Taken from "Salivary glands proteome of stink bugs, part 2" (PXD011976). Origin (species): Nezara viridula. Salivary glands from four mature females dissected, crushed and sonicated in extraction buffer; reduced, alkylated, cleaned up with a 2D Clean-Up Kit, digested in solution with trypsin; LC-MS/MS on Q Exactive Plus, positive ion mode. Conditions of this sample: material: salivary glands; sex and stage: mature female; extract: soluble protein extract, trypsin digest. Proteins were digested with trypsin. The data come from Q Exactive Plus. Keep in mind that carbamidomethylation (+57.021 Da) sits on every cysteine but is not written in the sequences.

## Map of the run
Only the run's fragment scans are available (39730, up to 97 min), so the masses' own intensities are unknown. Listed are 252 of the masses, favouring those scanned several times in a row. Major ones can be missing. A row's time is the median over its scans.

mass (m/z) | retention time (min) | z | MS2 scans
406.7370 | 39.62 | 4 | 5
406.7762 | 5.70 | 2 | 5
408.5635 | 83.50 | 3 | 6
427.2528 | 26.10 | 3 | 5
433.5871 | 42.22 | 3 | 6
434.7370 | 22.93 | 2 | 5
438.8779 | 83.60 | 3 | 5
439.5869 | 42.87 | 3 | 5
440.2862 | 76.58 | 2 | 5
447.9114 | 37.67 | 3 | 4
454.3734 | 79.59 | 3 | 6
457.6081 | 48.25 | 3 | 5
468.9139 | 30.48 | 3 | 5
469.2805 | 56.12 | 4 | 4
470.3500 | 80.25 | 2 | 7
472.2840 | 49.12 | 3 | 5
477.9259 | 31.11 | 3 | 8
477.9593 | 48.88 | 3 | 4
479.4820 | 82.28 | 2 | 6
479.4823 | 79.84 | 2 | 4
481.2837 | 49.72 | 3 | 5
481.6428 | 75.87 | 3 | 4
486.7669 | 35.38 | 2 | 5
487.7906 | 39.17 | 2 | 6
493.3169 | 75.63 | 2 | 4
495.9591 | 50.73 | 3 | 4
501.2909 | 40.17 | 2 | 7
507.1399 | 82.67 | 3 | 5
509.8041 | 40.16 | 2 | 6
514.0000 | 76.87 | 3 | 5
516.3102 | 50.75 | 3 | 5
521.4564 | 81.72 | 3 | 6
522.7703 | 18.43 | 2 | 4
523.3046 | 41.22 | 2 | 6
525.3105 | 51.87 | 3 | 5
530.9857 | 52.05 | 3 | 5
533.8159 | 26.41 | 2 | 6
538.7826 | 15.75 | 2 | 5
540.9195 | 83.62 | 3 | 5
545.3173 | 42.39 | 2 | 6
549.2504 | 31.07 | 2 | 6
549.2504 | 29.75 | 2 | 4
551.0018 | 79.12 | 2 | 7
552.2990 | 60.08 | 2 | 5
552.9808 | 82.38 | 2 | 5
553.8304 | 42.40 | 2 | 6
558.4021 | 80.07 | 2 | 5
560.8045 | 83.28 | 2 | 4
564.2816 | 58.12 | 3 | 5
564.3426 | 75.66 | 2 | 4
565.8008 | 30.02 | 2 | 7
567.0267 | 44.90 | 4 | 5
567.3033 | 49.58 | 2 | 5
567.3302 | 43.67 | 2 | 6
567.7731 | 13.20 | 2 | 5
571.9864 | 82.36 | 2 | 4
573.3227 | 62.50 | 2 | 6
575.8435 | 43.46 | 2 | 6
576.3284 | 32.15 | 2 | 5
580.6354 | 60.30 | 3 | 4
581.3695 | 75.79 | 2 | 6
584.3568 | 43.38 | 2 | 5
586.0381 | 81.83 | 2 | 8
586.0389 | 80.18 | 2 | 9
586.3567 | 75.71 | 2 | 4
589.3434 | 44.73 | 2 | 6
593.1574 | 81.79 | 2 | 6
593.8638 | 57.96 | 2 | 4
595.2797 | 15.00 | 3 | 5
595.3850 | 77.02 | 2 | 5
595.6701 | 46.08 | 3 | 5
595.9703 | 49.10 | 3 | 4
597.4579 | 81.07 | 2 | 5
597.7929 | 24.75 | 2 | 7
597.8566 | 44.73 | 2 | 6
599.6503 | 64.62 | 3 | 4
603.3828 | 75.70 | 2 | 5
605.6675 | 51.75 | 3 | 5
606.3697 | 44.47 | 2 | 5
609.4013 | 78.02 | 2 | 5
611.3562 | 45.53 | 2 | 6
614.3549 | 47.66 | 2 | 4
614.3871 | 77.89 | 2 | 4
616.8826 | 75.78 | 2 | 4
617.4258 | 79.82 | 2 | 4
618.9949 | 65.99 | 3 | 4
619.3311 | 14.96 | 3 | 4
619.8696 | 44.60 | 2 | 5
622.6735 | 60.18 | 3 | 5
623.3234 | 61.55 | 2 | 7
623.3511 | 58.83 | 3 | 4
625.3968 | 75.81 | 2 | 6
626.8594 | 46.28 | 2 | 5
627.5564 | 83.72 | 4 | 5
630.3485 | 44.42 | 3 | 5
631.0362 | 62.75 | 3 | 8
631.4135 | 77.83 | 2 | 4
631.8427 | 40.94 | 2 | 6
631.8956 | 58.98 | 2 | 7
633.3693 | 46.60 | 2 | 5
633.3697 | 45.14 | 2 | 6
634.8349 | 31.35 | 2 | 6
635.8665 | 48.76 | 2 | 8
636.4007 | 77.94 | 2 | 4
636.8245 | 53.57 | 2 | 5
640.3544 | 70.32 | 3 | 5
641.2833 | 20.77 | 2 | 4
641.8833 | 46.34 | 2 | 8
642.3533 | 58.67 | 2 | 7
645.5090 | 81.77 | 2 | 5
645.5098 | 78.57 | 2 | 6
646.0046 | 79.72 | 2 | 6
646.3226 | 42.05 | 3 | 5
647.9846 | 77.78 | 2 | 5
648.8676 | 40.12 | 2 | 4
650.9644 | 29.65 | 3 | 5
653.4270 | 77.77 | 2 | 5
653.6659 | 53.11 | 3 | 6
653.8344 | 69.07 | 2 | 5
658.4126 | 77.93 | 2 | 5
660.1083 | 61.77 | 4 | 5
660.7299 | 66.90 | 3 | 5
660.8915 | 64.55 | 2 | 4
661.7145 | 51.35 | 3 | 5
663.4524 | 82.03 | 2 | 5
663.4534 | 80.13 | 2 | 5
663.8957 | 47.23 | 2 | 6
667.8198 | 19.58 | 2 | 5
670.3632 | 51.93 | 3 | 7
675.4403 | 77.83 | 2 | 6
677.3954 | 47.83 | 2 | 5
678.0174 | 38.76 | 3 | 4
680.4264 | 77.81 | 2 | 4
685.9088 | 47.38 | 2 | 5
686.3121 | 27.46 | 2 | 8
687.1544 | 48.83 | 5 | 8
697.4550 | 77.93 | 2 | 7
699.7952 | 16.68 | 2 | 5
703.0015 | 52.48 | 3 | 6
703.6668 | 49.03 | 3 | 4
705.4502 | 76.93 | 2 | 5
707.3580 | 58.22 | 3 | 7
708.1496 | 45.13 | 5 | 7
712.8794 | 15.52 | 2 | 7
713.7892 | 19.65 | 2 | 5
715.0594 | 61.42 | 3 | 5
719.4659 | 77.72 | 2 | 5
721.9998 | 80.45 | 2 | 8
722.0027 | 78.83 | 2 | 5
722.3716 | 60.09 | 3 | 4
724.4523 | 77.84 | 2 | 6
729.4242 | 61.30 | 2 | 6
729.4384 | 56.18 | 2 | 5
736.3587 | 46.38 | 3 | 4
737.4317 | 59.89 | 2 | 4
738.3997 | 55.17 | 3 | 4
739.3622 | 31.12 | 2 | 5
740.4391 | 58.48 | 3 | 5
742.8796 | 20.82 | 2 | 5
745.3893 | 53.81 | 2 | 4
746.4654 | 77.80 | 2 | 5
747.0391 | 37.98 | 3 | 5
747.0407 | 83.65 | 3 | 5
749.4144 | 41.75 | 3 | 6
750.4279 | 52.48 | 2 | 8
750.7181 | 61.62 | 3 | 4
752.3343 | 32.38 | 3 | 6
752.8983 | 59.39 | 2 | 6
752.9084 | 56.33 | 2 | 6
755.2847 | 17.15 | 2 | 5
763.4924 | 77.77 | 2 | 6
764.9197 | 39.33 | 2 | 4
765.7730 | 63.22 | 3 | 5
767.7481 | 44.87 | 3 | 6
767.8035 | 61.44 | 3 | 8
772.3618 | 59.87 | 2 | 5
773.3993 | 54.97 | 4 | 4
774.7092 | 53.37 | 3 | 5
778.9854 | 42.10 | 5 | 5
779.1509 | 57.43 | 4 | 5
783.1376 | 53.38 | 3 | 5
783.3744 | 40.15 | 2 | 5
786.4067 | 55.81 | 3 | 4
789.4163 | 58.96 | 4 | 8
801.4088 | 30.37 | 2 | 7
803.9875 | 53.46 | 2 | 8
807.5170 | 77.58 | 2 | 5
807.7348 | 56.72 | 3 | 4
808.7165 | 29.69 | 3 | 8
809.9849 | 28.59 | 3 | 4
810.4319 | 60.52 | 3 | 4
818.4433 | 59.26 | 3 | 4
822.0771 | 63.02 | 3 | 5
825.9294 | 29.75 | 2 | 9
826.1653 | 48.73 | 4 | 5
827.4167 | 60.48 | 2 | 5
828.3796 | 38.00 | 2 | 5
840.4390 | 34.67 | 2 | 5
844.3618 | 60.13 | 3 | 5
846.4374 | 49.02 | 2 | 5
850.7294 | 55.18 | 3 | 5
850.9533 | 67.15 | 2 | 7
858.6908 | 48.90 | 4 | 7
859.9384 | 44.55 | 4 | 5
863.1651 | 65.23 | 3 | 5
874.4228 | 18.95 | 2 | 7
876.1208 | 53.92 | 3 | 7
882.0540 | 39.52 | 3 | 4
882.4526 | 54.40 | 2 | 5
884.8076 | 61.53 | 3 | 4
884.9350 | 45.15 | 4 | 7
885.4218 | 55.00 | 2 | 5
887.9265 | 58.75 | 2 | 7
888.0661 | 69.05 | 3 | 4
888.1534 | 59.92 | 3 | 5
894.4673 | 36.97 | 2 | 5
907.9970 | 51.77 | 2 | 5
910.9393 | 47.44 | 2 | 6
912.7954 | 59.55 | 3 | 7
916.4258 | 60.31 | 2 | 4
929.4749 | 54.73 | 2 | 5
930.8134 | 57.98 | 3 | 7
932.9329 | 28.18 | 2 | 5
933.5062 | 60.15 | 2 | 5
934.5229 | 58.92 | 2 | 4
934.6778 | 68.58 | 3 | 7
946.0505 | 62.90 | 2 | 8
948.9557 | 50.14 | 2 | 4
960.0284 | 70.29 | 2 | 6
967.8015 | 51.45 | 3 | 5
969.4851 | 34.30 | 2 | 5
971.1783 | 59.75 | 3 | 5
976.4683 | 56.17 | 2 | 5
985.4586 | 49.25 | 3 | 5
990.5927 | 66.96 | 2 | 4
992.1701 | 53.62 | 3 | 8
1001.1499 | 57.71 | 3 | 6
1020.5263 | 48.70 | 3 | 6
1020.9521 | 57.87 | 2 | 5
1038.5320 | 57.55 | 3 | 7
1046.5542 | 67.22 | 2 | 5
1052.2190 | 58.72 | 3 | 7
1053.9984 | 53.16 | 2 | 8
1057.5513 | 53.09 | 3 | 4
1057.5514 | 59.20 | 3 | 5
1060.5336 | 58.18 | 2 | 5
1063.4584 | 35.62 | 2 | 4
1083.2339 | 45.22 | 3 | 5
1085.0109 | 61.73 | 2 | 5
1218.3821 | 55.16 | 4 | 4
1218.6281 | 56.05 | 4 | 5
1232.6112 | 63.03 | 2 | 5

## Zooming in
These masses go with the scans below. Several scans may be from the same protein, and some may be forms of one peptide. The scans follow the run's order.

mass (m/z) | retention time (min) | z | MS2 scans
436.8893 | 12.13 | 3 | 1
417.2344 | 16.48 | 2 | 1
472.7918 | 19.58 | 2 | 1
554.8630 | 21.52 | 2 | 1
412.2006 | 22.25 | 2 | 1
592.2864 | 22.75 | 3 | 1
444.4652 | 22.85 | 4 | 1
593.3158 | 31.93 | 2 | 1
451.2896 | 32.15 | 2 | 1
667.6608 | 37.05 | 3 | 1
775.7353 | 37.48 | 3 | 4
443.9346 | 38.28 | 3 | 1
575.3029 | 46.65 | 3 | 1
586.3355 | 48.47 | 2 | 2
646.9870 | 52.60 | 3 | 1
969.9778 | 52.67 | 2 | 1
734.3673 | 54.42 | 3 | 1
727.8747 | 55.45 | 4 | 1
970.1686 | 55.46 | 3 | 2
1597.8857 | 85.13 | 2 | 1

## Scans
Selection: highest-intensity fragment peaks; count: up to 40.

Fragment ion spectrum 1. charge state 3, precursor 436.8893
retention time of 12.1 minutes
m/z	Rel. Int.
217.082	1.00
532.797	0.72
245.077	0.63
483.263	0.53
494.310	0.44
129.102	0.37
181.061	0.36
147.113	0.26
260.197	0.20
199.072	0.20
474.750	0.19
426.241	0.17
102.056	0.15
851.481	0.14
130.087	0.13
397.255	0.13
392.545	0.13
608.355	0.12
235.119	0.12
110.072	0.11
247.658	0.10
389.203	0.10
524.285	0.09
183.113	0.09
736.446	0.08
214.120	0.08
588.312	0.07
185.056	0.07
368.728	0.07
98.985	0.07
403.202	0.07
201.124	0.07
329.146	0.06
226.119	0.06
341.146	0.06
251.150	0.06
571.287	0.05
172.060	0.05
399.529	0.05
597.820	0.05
Annotated peaks: y1 147.113, y2 260.197, y3 397.255, y4 494.310, y4++ 247.658, y5 608.355, y6 736.446, y6++ 368.728, y7 851.481, y7++ 426.241, y8++ 483.263, y9++ 532.797, b2 245.077, y1-H2O 129.102, y1-NH3 130.087, y8-NH3++ 474.750, y9-NH3++ 524.285, y10-H2O++ 588.312, a2 217.082, int. VN 214.120, int. PH 235.119, int. HL 251.150, int. VND 329.146, imm(E) 102.056, imm(H) 110.072
Best match: DEVNDKNPHLK - near certain, 99%

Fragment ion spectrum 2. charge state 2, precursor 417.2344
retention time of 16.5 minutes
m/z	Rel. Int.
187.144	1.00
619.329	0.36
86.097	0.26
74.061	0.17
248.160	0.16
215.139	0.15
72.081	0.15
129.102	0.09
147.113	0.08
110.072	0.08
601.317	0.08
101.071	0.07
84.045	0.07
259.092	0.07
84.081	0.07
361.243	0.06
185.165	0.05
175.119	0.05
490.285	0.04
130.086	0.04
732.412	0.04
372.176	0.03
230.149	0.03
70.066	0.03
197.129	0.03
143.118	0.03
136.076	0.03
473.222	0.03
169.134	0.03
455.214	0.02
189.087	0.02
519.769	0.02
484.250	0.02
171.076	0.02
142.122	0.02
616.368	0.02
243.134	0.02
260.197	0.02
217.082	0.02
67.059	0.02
Annotated peaks: y1 147.113, y2 248.160, y3 361.243, y4 490.285, y5 619.329, y6 732.412, b2 215.139, b4 473.222, y1-H2O 129.102, y1-NH3 130.086, y2-H2O 230.149, y5-H2O 601.317, b2-H2O 197.129, b4-H2O 455.214, a1 74.061, a2 187.144, int. IE 243.134, int. EE 259.092, int. IEE 372.176, imm(E-H2O) 84.045, imm(K-NH3) 84.081, imm(L/I) 86.097
Best match: TIEEITK - near certain, 99%

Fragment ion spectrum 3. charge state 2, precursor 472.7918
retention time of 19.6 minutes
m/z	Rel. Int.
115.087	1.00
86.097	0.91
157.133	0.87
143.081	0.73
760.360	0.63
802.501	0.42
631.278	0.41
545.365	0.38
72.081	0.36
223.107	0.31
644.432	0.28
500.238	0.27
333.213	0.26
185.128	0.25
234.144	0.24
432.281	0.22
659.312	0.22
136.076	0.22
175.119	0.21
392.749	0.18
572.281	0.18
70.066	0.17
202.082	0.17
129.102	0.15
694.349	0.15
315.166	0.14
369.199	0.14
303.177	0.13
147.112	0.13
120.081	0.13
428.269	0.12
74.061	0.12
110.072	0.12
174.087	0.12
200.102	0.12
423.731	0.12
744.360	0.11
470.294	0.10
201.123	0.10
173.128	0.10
Annotated peaks: y1 147.112, y2 234.144, y3 333.213, y4 432.281, y5 545.365, y6 644.432, y8 802.501, b2 143.081, b3 200.102, y1-H2O 129.102, y8-H2O++ 392.749, y9-H2O++ 428.269, a2 115.087, int. TV-CO 173.128, int. TV 201.123, imm(V) 72.081, imm(T) 74.061, imm(L/I) 86.097
Best match: AAGTVIVVSK - near certain, 99%

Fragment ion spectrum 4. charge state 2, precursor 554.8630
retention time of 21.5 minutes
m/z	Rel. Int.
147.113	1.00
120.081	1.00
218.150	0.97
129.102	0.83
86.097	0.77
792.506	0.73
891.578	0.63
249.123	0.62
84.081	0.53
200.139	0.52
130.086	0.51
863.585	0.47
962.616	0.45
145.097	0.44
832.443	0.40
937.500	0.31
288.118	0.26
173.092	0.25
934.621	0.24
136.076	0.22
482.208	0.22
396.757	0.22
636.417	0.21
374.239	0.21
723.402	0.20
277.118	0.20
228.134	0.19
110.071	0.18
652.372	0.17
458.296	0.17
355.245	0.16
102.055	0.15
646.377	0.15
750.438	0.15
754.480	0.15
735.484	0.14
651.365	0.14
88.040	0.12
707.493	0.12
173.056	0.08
Annotated peaks: y1 147.113, y2 218.150, y4 374.239, y8 754.480, b3 355.245, b6 636.417, b7 735.484, b8 792.506, b8++ 396.757, b9 891.578, b10 962.616, y1-H2O 129.102, y1-NH3 130.086, y2-H2O 200.139, a7 707.493, a9 863.585, a10 934.621, int. GVA 228.134, imm(K-NH3) 84.081, imm(L/I) 86.097
Best match: VVRPALVGVAK - near certain, 99%

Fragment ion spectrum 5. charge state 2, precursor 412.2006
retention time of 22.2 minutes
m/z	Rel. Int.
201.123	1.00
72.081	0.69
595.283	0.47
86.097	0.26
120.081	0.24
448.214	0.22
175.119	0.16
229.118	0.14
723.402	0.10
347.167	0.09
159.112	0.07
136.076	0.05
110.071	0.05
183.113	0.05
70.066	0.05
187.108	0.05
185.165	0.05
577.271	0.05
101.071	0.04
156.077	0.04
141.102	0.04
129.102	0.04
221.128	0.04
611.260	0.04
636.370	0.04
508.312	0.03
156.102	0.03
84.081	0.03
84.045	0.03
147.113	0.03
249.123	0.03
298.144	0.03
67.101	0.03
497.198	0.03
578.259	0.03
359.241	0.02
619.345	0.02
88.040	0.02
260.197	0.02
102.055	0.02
Annotated peaks: y1 175.119, y3 347.167, y4 448.214, y5 595.283, y5++ 298.144, b2 229.118, y5-H2O 577.271, y5-NH3 578.259, a1 88.040, a2 201.123, int. FT-CO 221.128, int. FT 249.123, imm(L/I) 86.097, imm(F) 120.081
Best match: DIFTGDR - likely, 70%

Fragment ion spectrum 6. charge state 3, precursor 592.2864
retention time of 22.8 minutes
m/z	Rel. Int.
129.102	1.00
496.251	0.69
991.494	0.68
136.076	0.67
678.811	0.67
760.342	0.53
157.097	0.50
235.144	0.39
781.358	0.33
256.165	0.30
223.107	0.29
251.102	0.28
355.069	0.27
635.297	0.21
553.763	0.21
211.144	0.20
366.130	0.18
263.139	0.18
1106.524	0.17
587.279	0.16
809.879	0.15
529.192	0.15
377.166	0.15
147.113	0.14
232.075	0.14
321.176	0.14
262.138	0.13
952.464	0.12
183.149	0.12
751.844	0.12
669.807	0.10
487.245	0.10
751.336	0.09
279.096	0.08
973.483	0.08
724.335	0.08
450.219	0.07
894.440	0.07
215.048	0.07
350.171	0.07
Annotated peaks: y1 147.113, y3 321.176, y4 450.219, y5 587.279, y6 724.335, y7 781.358, y8 894.440, y9 991.494, y9++ 496.251, y10 1106.524, y10++ 553.763, y11++ 635.297, y12++ 678.811, y13++ 760.342, y14++ 809.879, b2 157.097, b3 256.165, y9-H2O 973.483, y9-H2O++ 487.245, y12-H2O++ 669.807, y13-H2O++ 751.336, a2 129.102, int. PI-CO 183.149, int. PI 211.144, int. YS-CO 223.107, int. VY-CO 235.144, int. YS 251.102, int. VY 263.139, int. YD 279.096, int. VYS 350.171, int. SYD 366.130, int. YSYD 529.192, imm(Y) 136.076, y13-H2O++ iso1 751.844
Best match: GVVYSYDPIGHHESSK - near certain, 99%

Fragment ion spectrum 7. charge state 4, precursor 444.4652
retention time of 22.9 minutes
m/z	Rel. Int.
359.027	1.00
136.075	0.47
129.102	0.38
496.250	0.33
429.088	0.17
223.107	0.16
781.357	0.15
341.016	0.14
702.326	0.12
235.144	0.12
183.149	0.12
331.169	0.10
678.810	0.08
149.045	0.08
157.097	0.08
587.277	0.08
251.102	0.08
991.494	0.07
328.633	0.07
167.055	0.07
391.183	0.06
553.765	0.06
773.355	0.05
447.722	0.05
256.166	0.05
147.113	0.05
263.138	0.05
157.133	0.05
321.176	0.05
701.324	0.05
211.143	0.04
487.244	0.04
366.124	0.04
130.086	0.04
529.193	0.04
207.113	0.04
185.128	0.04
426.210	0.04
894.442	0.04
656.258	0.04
The same neutral mass as scan 6, at another charge and at about the same time. Recurring here: that scan's y3, y5, y7, y8, y9, y9++, y10++ and y12++.
Annotated peaks: y1 147.113, y3 321.176, y5 587.277, y7 781.357, y7++ 391.183, y8 894.442, y8++ 447.722, y9 991.494, y9++ 496.250, y9+++ 331.169, y10++ 553.765, y12++ 678.810, b2 157.097, b3 256.166, y1-NH3 130.086, y9-H2O++ 487.244, a2 129.102, int. PI-CO 183.149, int. PI 211.143, int. YS-CO 223.107, int. VY-CO 235.144, int. YS 251.102, int. VY 263.138, int. YSYD 529.193, imm(Y) 136.075
Best match: GVVYSYDPIGHHESSK - near certain, 99%

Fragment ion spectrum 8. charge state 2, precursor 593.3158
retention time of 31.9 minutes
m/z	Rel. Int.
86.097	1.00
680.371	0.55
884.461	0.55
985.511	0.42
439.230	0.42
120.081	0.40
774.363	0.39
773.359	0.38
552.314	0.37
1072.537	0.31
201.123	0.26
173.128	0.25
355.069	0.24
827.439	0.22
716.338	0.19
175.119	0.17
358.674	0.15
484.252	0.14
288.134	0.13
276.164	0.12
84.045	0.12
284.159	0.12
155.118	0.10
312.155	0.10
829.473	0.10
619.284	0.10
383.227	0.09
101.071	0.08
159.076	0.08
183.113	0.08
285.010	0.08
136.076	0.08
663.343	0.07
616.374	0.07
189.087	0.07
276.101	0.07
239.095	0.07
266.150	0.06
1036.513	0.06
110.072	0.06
Annotated peaks: y1 175.119, y2 276.164, y3 439.230, y4 552.314, y5 680.371, y6 827.439, y7 884.461, y8 985.511, y9 1072.537, b2 201.123, y5-NH3 663.343, y8-H2O++ 484.252, b2-H2O 183.113, b3-H2O 284.159, a2 173.128, int. TG 159.076, int. ST 189.087, imm(Q-NH3) 84.045, imm(L/I) 86.097, imm(Q) 101.071, imm(F) 120.081, imm(Y) 136.076
Best match: LSTGFQIYTR - near certain, 99%

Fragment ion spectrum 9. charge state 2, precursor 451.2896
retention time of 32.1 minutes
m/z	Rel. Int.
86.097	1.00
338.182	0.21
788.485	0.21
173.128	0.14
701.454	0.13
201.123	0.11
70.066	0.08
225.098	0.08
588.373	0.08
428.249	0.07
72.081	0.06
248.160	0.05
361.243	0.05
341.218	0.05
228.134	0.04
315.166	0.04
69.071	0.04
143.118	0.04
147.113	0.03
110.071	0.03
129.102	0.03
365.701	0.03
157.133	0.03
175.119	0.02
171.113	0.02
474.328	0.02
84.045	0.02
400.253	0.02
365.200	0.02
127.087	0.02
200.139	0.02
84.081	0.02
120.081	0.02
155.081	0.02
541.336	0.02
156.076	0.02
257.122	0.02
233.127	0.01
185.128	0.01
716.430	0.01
Annotated peaks: y1 147.113, y2 248.160, y3 361.243, y4 474.328, y5 588.373, y6 701.454, y7 788.485, b2 201.123, b4 428.249, b5 541.336, y1-H2O 129.102, a2 173.128, a4 400.253, int. IN-CO 200.139, int. IN 228.134, int. SIN 315.166, int. INI 341.218, imm(K-NH3) 84.081, imm(L/I) 86.097
Best match: ISINIITK - near certain, 99%

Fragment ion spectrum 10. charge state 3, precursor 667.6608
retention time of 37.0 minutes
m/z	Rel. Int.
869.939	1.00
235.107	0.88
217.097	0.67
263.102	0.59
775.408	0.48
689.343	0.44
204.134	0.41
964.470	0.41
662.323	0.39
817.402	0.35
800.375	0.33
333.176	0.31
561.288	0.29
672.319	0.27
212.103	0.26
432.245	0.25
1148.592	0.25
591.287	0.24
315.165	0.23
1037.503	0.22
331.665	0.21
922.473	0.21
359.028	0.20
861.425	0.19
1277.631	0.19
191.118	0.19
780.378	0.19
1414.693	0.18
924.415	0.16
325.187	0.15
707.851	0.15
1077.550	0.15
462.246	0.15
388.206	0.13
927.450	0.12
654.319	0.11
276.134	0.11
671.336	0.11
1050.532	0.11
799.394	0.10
Annotated peaks: y2 204.134, y3 333.176, y4 432.245, y5 561.288, y6 689.343, y7 817.402, y8 964.470, y9 1077.550, y10 1148.592, y11 1277.631, y12 1414.693, y12++ 707.851, y15++ 869.939, y16++ 927.450, b2 263.102, b8 924.415, b9 1037.503, y3-H2O 315.165, y6-H2O 671.336, y6-NH3 672.319, y7-H2O 799.394, y7-NH3 800.375, y15-NH3++ 861.425, a2 235.107, int. PN 212.103, int. FQ 276.134, int. PNL 325.187, int. PNLH 462.246, int. PNLHE 591.287, int. PNLHEA 662.323
Best match: FDPNLHEALFQQEVEGK - near certain, 99%

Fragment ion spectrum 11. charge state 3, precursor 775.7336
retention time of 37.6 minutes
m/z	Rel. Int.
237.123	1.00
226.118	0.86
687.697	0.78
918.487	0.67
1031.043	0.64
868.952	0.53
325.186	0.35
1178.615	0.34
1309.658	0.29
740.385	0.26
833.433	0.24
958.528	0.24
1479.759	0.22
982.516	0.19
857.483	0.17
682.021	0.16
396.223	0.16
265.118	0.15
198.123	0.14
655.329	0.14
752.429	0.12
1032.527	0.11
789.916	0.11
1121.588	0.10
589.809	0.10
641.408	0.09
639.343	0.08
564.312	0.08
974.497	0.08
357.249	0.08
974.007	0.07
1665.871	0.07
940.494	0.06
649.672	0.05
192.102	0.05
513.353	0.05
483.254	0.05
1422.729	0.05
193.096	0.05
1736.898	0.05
Annotated peaks: no ion series assigned
Best match: unidentified

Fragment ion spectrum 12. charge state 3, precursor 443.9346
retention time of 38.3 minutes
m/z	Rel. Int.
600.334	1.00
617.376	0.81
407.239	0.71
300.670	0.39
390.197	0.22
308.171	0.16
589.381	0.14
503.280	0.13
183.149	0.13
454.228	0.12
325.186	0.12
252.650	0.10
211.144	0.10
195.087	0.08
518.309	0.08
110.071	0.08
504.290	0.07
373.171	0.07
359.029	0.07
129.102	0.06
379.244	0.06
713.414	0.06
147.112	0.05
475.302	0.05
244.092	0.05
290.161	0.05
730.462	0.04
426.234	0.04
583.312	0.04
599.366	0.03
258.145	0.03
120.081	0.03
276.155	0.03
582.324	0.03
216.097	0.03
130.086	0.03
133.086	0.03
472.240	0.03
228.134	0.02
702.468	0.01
Annotated peaks: y1 147.112, y2 276.155, y3 390.197, y4 503.280, y5 600.334, y5++ 300.670, y6 713.414, b2 195.087, b3 308.171, b4 407.239, b5 504.290, b5++ 252.650, b6 617.376, b7 730.462, y1-H2O 129.102, y1-NH3 130.086, y2-H2O 258.145, y3-NH3 373.171, y5-H2O 582.324, y5-NH3 583.312, b3-H2O 290.161, b6-H2O 599.366, a4 379.244, a6 589.381, a7 702.468, int. PL-CO 183.149, int. PL 211.144, int. NE-CO 216.097, int. LN 228.134, int. NE 244.092, int. PLN 325.186, int. PLNE 454.228, imm(H) 110.071
Best match: HGLVPLIPLNEK - near certain, 99%

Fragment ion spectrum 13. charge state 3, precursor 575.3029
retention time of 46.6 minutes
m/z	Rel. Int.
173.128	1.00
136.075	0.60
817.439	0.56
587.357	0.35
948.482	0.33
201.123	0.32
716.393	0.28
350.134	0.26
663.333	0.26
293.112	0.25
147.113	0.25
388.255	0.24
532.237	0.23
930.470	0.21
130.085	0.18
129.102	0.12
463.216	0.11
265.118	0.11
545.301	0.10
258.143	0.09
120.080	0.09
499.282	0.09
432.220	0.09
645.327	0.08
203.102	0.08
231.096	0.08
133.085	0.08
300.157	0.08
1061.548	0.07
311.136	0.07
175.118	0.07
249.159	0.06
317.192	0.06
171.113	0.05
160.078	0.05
Annotated peaks: y1 147.113, y3 388.255, y6 716.393, y7 817.439, y8 948.482, b2 201.123, b6 663.333, y1-H2O 129.102, y1-NH3 130.085, y2-NH3 258.143, y4-NH3 499.282, y8-H2O 930.470, b5-H2O 532.237, b6-H2O 645.327, a2 173.128, int. GL 171.113, int. TE-CO 203.102, int. TE 231.096, int. YE-CO 265.118, int. YE 293.112, int. EGL 300.157, int. YEG 350.134, int. LYEG 463.216, imm(Y) 136.075
Best match: SLYEGLIMTEAQLQK - near certain, 99%

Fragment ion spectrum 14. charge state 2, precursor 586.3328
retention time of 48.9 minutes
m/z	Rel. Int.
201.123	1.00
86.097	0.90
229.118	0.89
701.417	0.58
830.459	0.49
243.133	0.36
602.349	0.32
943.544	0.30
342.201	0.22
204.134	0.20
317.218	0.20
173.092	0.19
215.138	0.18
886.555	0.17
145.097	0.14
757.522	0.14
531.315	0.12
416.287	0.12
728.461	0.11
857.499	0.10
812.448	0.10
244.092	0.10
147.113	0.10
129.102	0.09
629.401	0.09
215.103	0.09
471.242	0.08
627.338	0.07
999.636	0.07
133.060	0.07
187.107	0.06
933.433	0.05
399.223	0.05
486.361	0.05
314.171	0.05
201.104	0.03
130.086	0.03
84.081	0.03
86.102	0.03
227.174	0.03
Annotated peaks: y1 147.113, y2 204.134, y3 317.218, y4 416.287, y5 531.315, y6 602.349, y7 701.417, y8 830.459, y9 943.544, b2 229.118, b3 342.201, b4 471.242, y1-H2O 129.102, y1-NH3 130.086, y2-NH3 187.107, y8-H2O 812.448, a2 201.123, int. DV 215.103, int. LE-CO 215.138, int. LL 227.174, int. LE 243.133, int. ADVL 399.223, imm(K-NH3) 84.081, imm(L/I) 86.097
Best match: DLLEVADVLGK - near certain, 99%
Further peaks fit a co-eluting peptide: TAIESAILLLK/2 at m/z 586.37, with b2 173.092, y4 486.361, y7 757.522, y8 886.555, y9 999.636

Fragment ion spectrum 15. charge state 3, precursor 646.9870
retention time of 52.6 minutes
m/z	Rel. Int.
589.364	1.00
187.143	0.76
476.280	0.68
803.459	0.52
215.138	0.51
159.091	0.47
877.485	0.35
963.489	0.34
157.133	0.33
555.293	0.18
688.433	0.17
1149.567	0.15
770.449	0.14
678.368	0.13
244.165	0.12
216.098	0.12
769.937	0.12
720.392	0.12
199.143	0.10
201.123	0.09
Annotated peaks: y4 476.280, y5 589.364, y6 688.433, y7 803.459, y8 963.489, y9 1149.567, b2 215.138, a2 187.143, int. LS 201.123, imm(W) 159.091
Best match: TILGSTGCWCDVLSLTR - very likely, 90%

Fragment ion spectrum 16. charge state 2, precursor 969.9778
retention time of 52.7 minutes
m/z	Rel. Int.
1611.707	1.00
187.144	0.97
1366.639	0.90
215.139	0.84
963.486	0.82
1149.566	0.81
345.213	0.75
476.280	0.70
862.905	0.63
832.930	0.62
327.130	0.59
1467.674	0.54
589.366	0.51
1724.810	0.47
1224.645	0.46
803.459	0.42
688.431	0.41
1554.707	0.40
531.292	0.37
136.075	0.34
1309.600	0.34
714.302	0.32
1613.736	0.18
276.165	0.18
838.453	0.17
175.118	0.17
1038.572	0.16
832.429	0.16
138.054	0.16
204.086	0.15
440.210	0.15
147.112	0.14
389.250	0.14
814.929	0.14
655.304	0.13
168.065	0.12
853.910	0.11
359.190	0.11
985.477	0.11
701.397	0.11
Same neutral mass as scan 15, at another charge and at about the same time. Recurring here: scan 15's b2, y4, y5, y6, y7, y8 and y9.
Annotated peaks: y1 175.118, y2 276.165, y3 389.250, y4 476.280, y5 589.366, y6 688.431, y7 803.459, y8 963.486, y9 1149.566, y10 1309.600, y10++ 655.304, y11 1366.639, y12 1467.674, y13 1554.707, y14 1611.707, y15 1724.810, y15++ 862.905, b2 215.139, y15-H2O++ 853.910, a2 187.144, int. LGST 359.190
Best match: TILGSTGCWCDVLSLTR - near certain, 99%

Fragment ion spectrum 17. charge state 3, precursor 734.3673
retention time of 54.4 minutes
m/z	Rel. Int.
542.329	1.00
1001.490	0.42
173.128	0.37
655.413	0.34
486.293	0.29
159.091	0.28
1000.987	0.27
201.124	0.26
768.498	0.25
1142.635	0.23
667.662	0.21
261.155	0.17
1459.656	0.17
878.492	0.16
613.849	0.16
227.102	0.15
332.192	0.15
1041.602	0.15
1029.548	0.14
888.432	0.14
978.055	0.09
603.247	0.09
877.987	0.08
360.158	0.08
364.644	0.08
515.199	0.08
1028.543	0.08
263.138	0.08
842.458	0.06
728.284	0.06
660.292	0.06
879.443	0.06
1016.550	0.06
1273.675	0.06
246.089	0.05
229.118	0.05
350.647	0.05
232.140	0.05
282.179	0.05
Annotated peaks: y3 261.155, y4 332.192, y6 542.329, y7 655.413, y8 768.498, y10 1041.602, y18++ 1000.987, y18+++ 667.662, b2 201.124, a2 173.128, int. PE 227.102, int. PLA 282.179, int. PECFGH 728.284, imm(W) 159.091, y18++ iso1 1001.490
Best match: VTPECFGHMTSWLLPLAGGK - very likely, 90%

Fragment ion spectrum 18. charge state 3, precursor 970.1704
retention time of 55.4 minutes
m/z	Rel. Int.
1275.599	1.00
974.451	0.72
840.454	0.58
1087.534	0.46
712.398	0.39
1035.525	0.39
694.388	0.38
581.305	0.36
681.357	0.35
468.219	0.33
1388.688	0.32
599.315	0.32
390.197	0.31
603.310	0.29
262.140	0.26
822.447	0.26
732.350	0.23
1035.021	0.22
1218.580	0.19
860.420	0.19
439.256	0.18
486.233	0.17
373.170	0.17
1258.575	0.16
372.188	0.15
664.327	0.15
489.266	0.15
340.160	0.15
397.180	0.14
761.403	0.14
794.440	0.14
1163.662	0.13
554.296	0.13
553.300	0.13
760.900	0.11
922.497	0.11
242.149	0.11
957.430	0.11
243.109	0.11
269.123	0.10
Annotated peaks: y2 262.140, y3 390.197, y4 489.266, y5 603.310, y6 732.350, y7 860.420, y8 974.451, y9 1087.534, y10 1218.580, y11 1275.599, y12 1388.688, y18++ 1035.021, b7 486.233, b8 599.315, b9 712.398, b10 840.454, b13 1163.662, y3-H2O 372.188, y3-NH3 373.170, y8-NH3 957.430, y11-NH3 1258.575, b4-H2O 269.123, b5-H2O 340.160, b6-H2O 397.180, b7-H2O 468.219, b8-H2O 581.305, b9-H2O 694.388, b10-H2O 822.447, int. LQ 242.149, int. NQ 243.109, int. PLLD 439.256, int. PLLDN 553.300, int. PLLDNQ 681.357, y18++ iso1 1035.525
Best match: AGGTAGALLQPLLDNQLGMLNQENVQDK - near certain, 99%

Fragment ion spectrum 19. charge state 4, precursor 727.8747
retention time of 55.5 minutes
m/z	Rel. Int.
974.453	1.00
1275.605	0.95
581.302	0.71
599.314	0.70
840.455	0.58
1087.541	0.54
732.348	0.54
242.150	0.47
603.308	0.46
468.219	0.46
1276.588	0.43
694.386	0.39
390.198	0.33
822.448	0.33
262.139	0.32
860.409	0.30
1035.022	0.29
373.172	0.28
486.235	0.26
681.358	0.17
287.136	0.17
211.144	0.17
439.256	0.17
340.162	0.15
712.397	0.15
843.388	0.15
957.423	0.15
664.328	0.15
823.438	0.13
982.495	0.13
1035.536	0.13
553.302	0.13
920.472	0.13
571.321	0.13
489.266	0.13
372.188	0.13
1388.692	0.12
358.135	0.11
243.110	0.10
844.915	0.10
Same neutral mass as scan 18, at another charge and at about the same time. Shared peaks include that scan's y5, y6, y7, y8, y9, y11, y12 and y18++.
Annotated peaks: y2 262.139, y3 390.198, y4 489.266, y5 603.308, y6 732.348, y7 860.409, y8 974.453, y9 1087.541, y11 1275.605, y12 1388.692, y18++ 1035.022, b4 287.136, b7 486.235, b8 599.314, b9 712.397, b10 840.455, y3-H2O 372.188, y3-NH3 373.172, y7-NH3 843.388, y8-NH3 957.423, b5-H2O 340.162, b7-H2O 468.219, b8-H2O 581.302, b9-H2O 694.386, b10-H2O 822.448, b10-NH3 823.438, b11-NH3 920.472, a8 571.321, int. PL 211.144, int. LQ 242.150, int. NQ 243.110, int. DNQ 358.135, int. PLLD 439.256, int. PLLDN 553.302, int. PLLDNQ 681.358
Best match: AGGTAGALLQPLLDNQLGMLNQENVQDK - near certain, 99%

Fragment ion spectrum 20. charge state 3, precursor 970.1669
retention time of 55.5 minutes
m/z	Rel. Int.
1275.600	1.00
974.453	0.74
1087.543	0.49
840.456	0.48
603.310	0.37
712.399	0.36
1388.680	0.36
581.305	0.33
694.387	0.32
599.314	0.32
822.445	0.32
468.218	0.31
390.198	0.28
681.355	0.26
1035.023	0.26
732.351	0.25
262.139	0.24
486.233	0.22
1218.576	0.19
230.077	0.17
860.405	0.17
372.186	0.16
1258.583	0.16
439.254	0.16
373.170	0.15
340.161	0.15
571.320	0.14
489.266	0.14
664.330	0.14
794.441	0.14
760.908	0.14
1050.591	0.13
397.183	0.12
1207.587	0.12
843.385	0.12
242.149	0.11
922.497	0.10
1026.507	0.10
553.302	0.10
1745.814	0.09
Same neutral mass as scan 19, at another charge and at about the same time. The peaks in common include that scan's y5, y6, y7, y8, y9, y11, y12 and y18++.
Annotated peaks: y2 262.139, y3 390.198, y4 489.266, y5 603.310, y6 732.351, y7 860.405, y8 974.453, y9 1087.543, y10 1218.576, y11 1275.600, y12 1388.680, y15 1745.814, y18++ 1035.023, b7 486.233, b8 599.314, b9 712.399, b10 840.456, b12 1050.591, y3-H2O 372.186, y3-NH3 373.170, y7-NH3 843.385, y11-NH3 1258.583, y18-NH3++ 1026.507, b5-H2O 340.161, b6-H2O 397.183, b7-H2O 468.218, b8-H2O 581.305, b9-H2O 694.387, b10-H2O 822.445, a8 571.320, int. DN 230.077, int. LQ 242.149, int. PLLD 439.254, int. PLLDN 553.302, int. PLLDNQ 681.355
Best match: AGGTAGALLQPLLDNQLGMLNQENVQDK - near certain, 99%

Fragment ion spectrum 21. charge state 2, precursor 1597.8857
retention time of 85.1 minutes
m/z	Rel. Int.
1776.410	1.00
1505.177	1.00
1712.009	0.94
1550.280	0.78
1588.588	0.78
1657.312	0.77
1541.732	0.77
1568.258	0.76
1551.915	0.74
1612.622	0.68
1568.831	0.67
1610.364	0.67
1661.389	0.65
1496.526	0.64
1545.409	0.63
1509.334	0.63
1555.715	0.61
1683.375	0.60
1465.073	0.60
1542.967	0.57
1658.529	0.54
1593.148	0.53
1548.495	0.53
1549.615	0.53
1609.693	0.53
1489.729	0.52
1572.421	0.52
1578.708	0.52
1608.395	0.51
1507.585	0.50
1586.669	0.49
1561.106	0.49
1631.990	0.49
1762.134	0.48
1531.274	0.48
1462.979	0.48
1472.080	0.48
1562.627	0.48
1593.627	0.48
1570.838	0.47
Annotated peaks: no ion series assigned
Best match: not identified

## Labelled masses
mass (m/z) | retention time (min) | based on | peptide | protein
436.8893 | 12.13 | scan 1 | DEVNDKNPHLK | GrpE protein homolog (A0A9P0DYV4)
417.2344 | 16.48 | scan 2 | TIEEITK | GrpE protein homolog (A0A9P0DYV4)
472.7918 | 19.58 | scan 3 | AAGTVIVVSK | GrpE protein homolog (A0A9P0DYV4)
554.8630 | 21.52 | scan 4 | VVRPALVGVAK | GrpE protein homolog (A0A9P0DYV4)
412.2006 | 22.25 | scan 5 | DIFTGDR (uncertain) | Proteasome subunit beta (A0A9P0E817), if the peptide is right
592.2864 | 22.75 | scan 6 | GVVYSYDPIGHHESSK | Proteasome subunit beta (A0A9P0E817)
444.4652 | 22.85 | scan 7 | GVVYSYDPIGHHESSK | Proteasome subunit beta (A0A9P0E817)
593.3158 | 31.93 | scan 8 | LSTGFQIYTR | Proteasome subunit beta (A0A9P0E817)
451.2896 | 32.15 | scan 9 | ISINIITK | Proteasome subunit beta (A0A9P0E817)
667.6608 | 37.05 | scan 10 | FDPNLHEALFQQEVEGK | GrpE protein homolog (A0A9P0DYV4)
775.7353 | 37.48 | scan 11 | unassigned | -
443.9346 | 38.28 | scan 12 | HGLVPLIPLNEK | GrpE protein homolog (A0A9P0DYV4)
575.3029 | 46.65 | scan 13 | SLYEGLIMTEAQLQK | GrpE protein homolog (A0A9P0DYV4)
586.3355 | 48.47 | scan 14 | DLLEVADVLGK | GrpE protein homolog (A0A9P0DYV4)
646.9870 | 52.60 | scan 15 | TILGSTGCWCDVLSLTR | Proteasome subunit beta (A0A9P0E817)
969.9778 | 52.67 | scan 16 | TILGSTGCWCDVLSLTR | Proteasome subunit beta (A0A9P0E817)
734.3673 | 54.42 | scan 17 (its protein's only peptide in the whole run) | VTPECFGHMTSWLLPLAGGK | Protein deacetylase HDAC6 (A0A9P0HQX7) (rests on one peptide)
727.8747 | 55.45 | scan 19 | AGGTAGALLQPLLDNQLGMLNQENVQDK | Proteasome subunit beta (A0A9P0E817)
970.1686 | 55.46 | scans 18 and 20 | AGGTAGALLQPLLDNQLGMLNQENVQDK | Proteasome subunit beta (A0A9P0E817)
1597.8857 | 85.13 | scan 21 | unassigned | -

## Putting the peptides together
- Scans 1, 2, 3, 4, 10, 12, 13 and 14: 8 peptides of GrpE protein homolog (NEZAVI_LOCUS1790, A0A9P0DYV4). These scans cover residues 85-91, 132-142, 150-175, 180-218 and 227-237 of its 238 residues.
- Scans 6, 7, 8, 9, 15, 16, 18, 19 and 20: 5 peptides of Proteasome subunit beta (NEZAVI_LOCUS2641, A0A9P0E817). These scans cover residues 48-57, 69-85, 138-153, 156-183 and 212-219 of its 232 residues. Scan 5 may belong here too.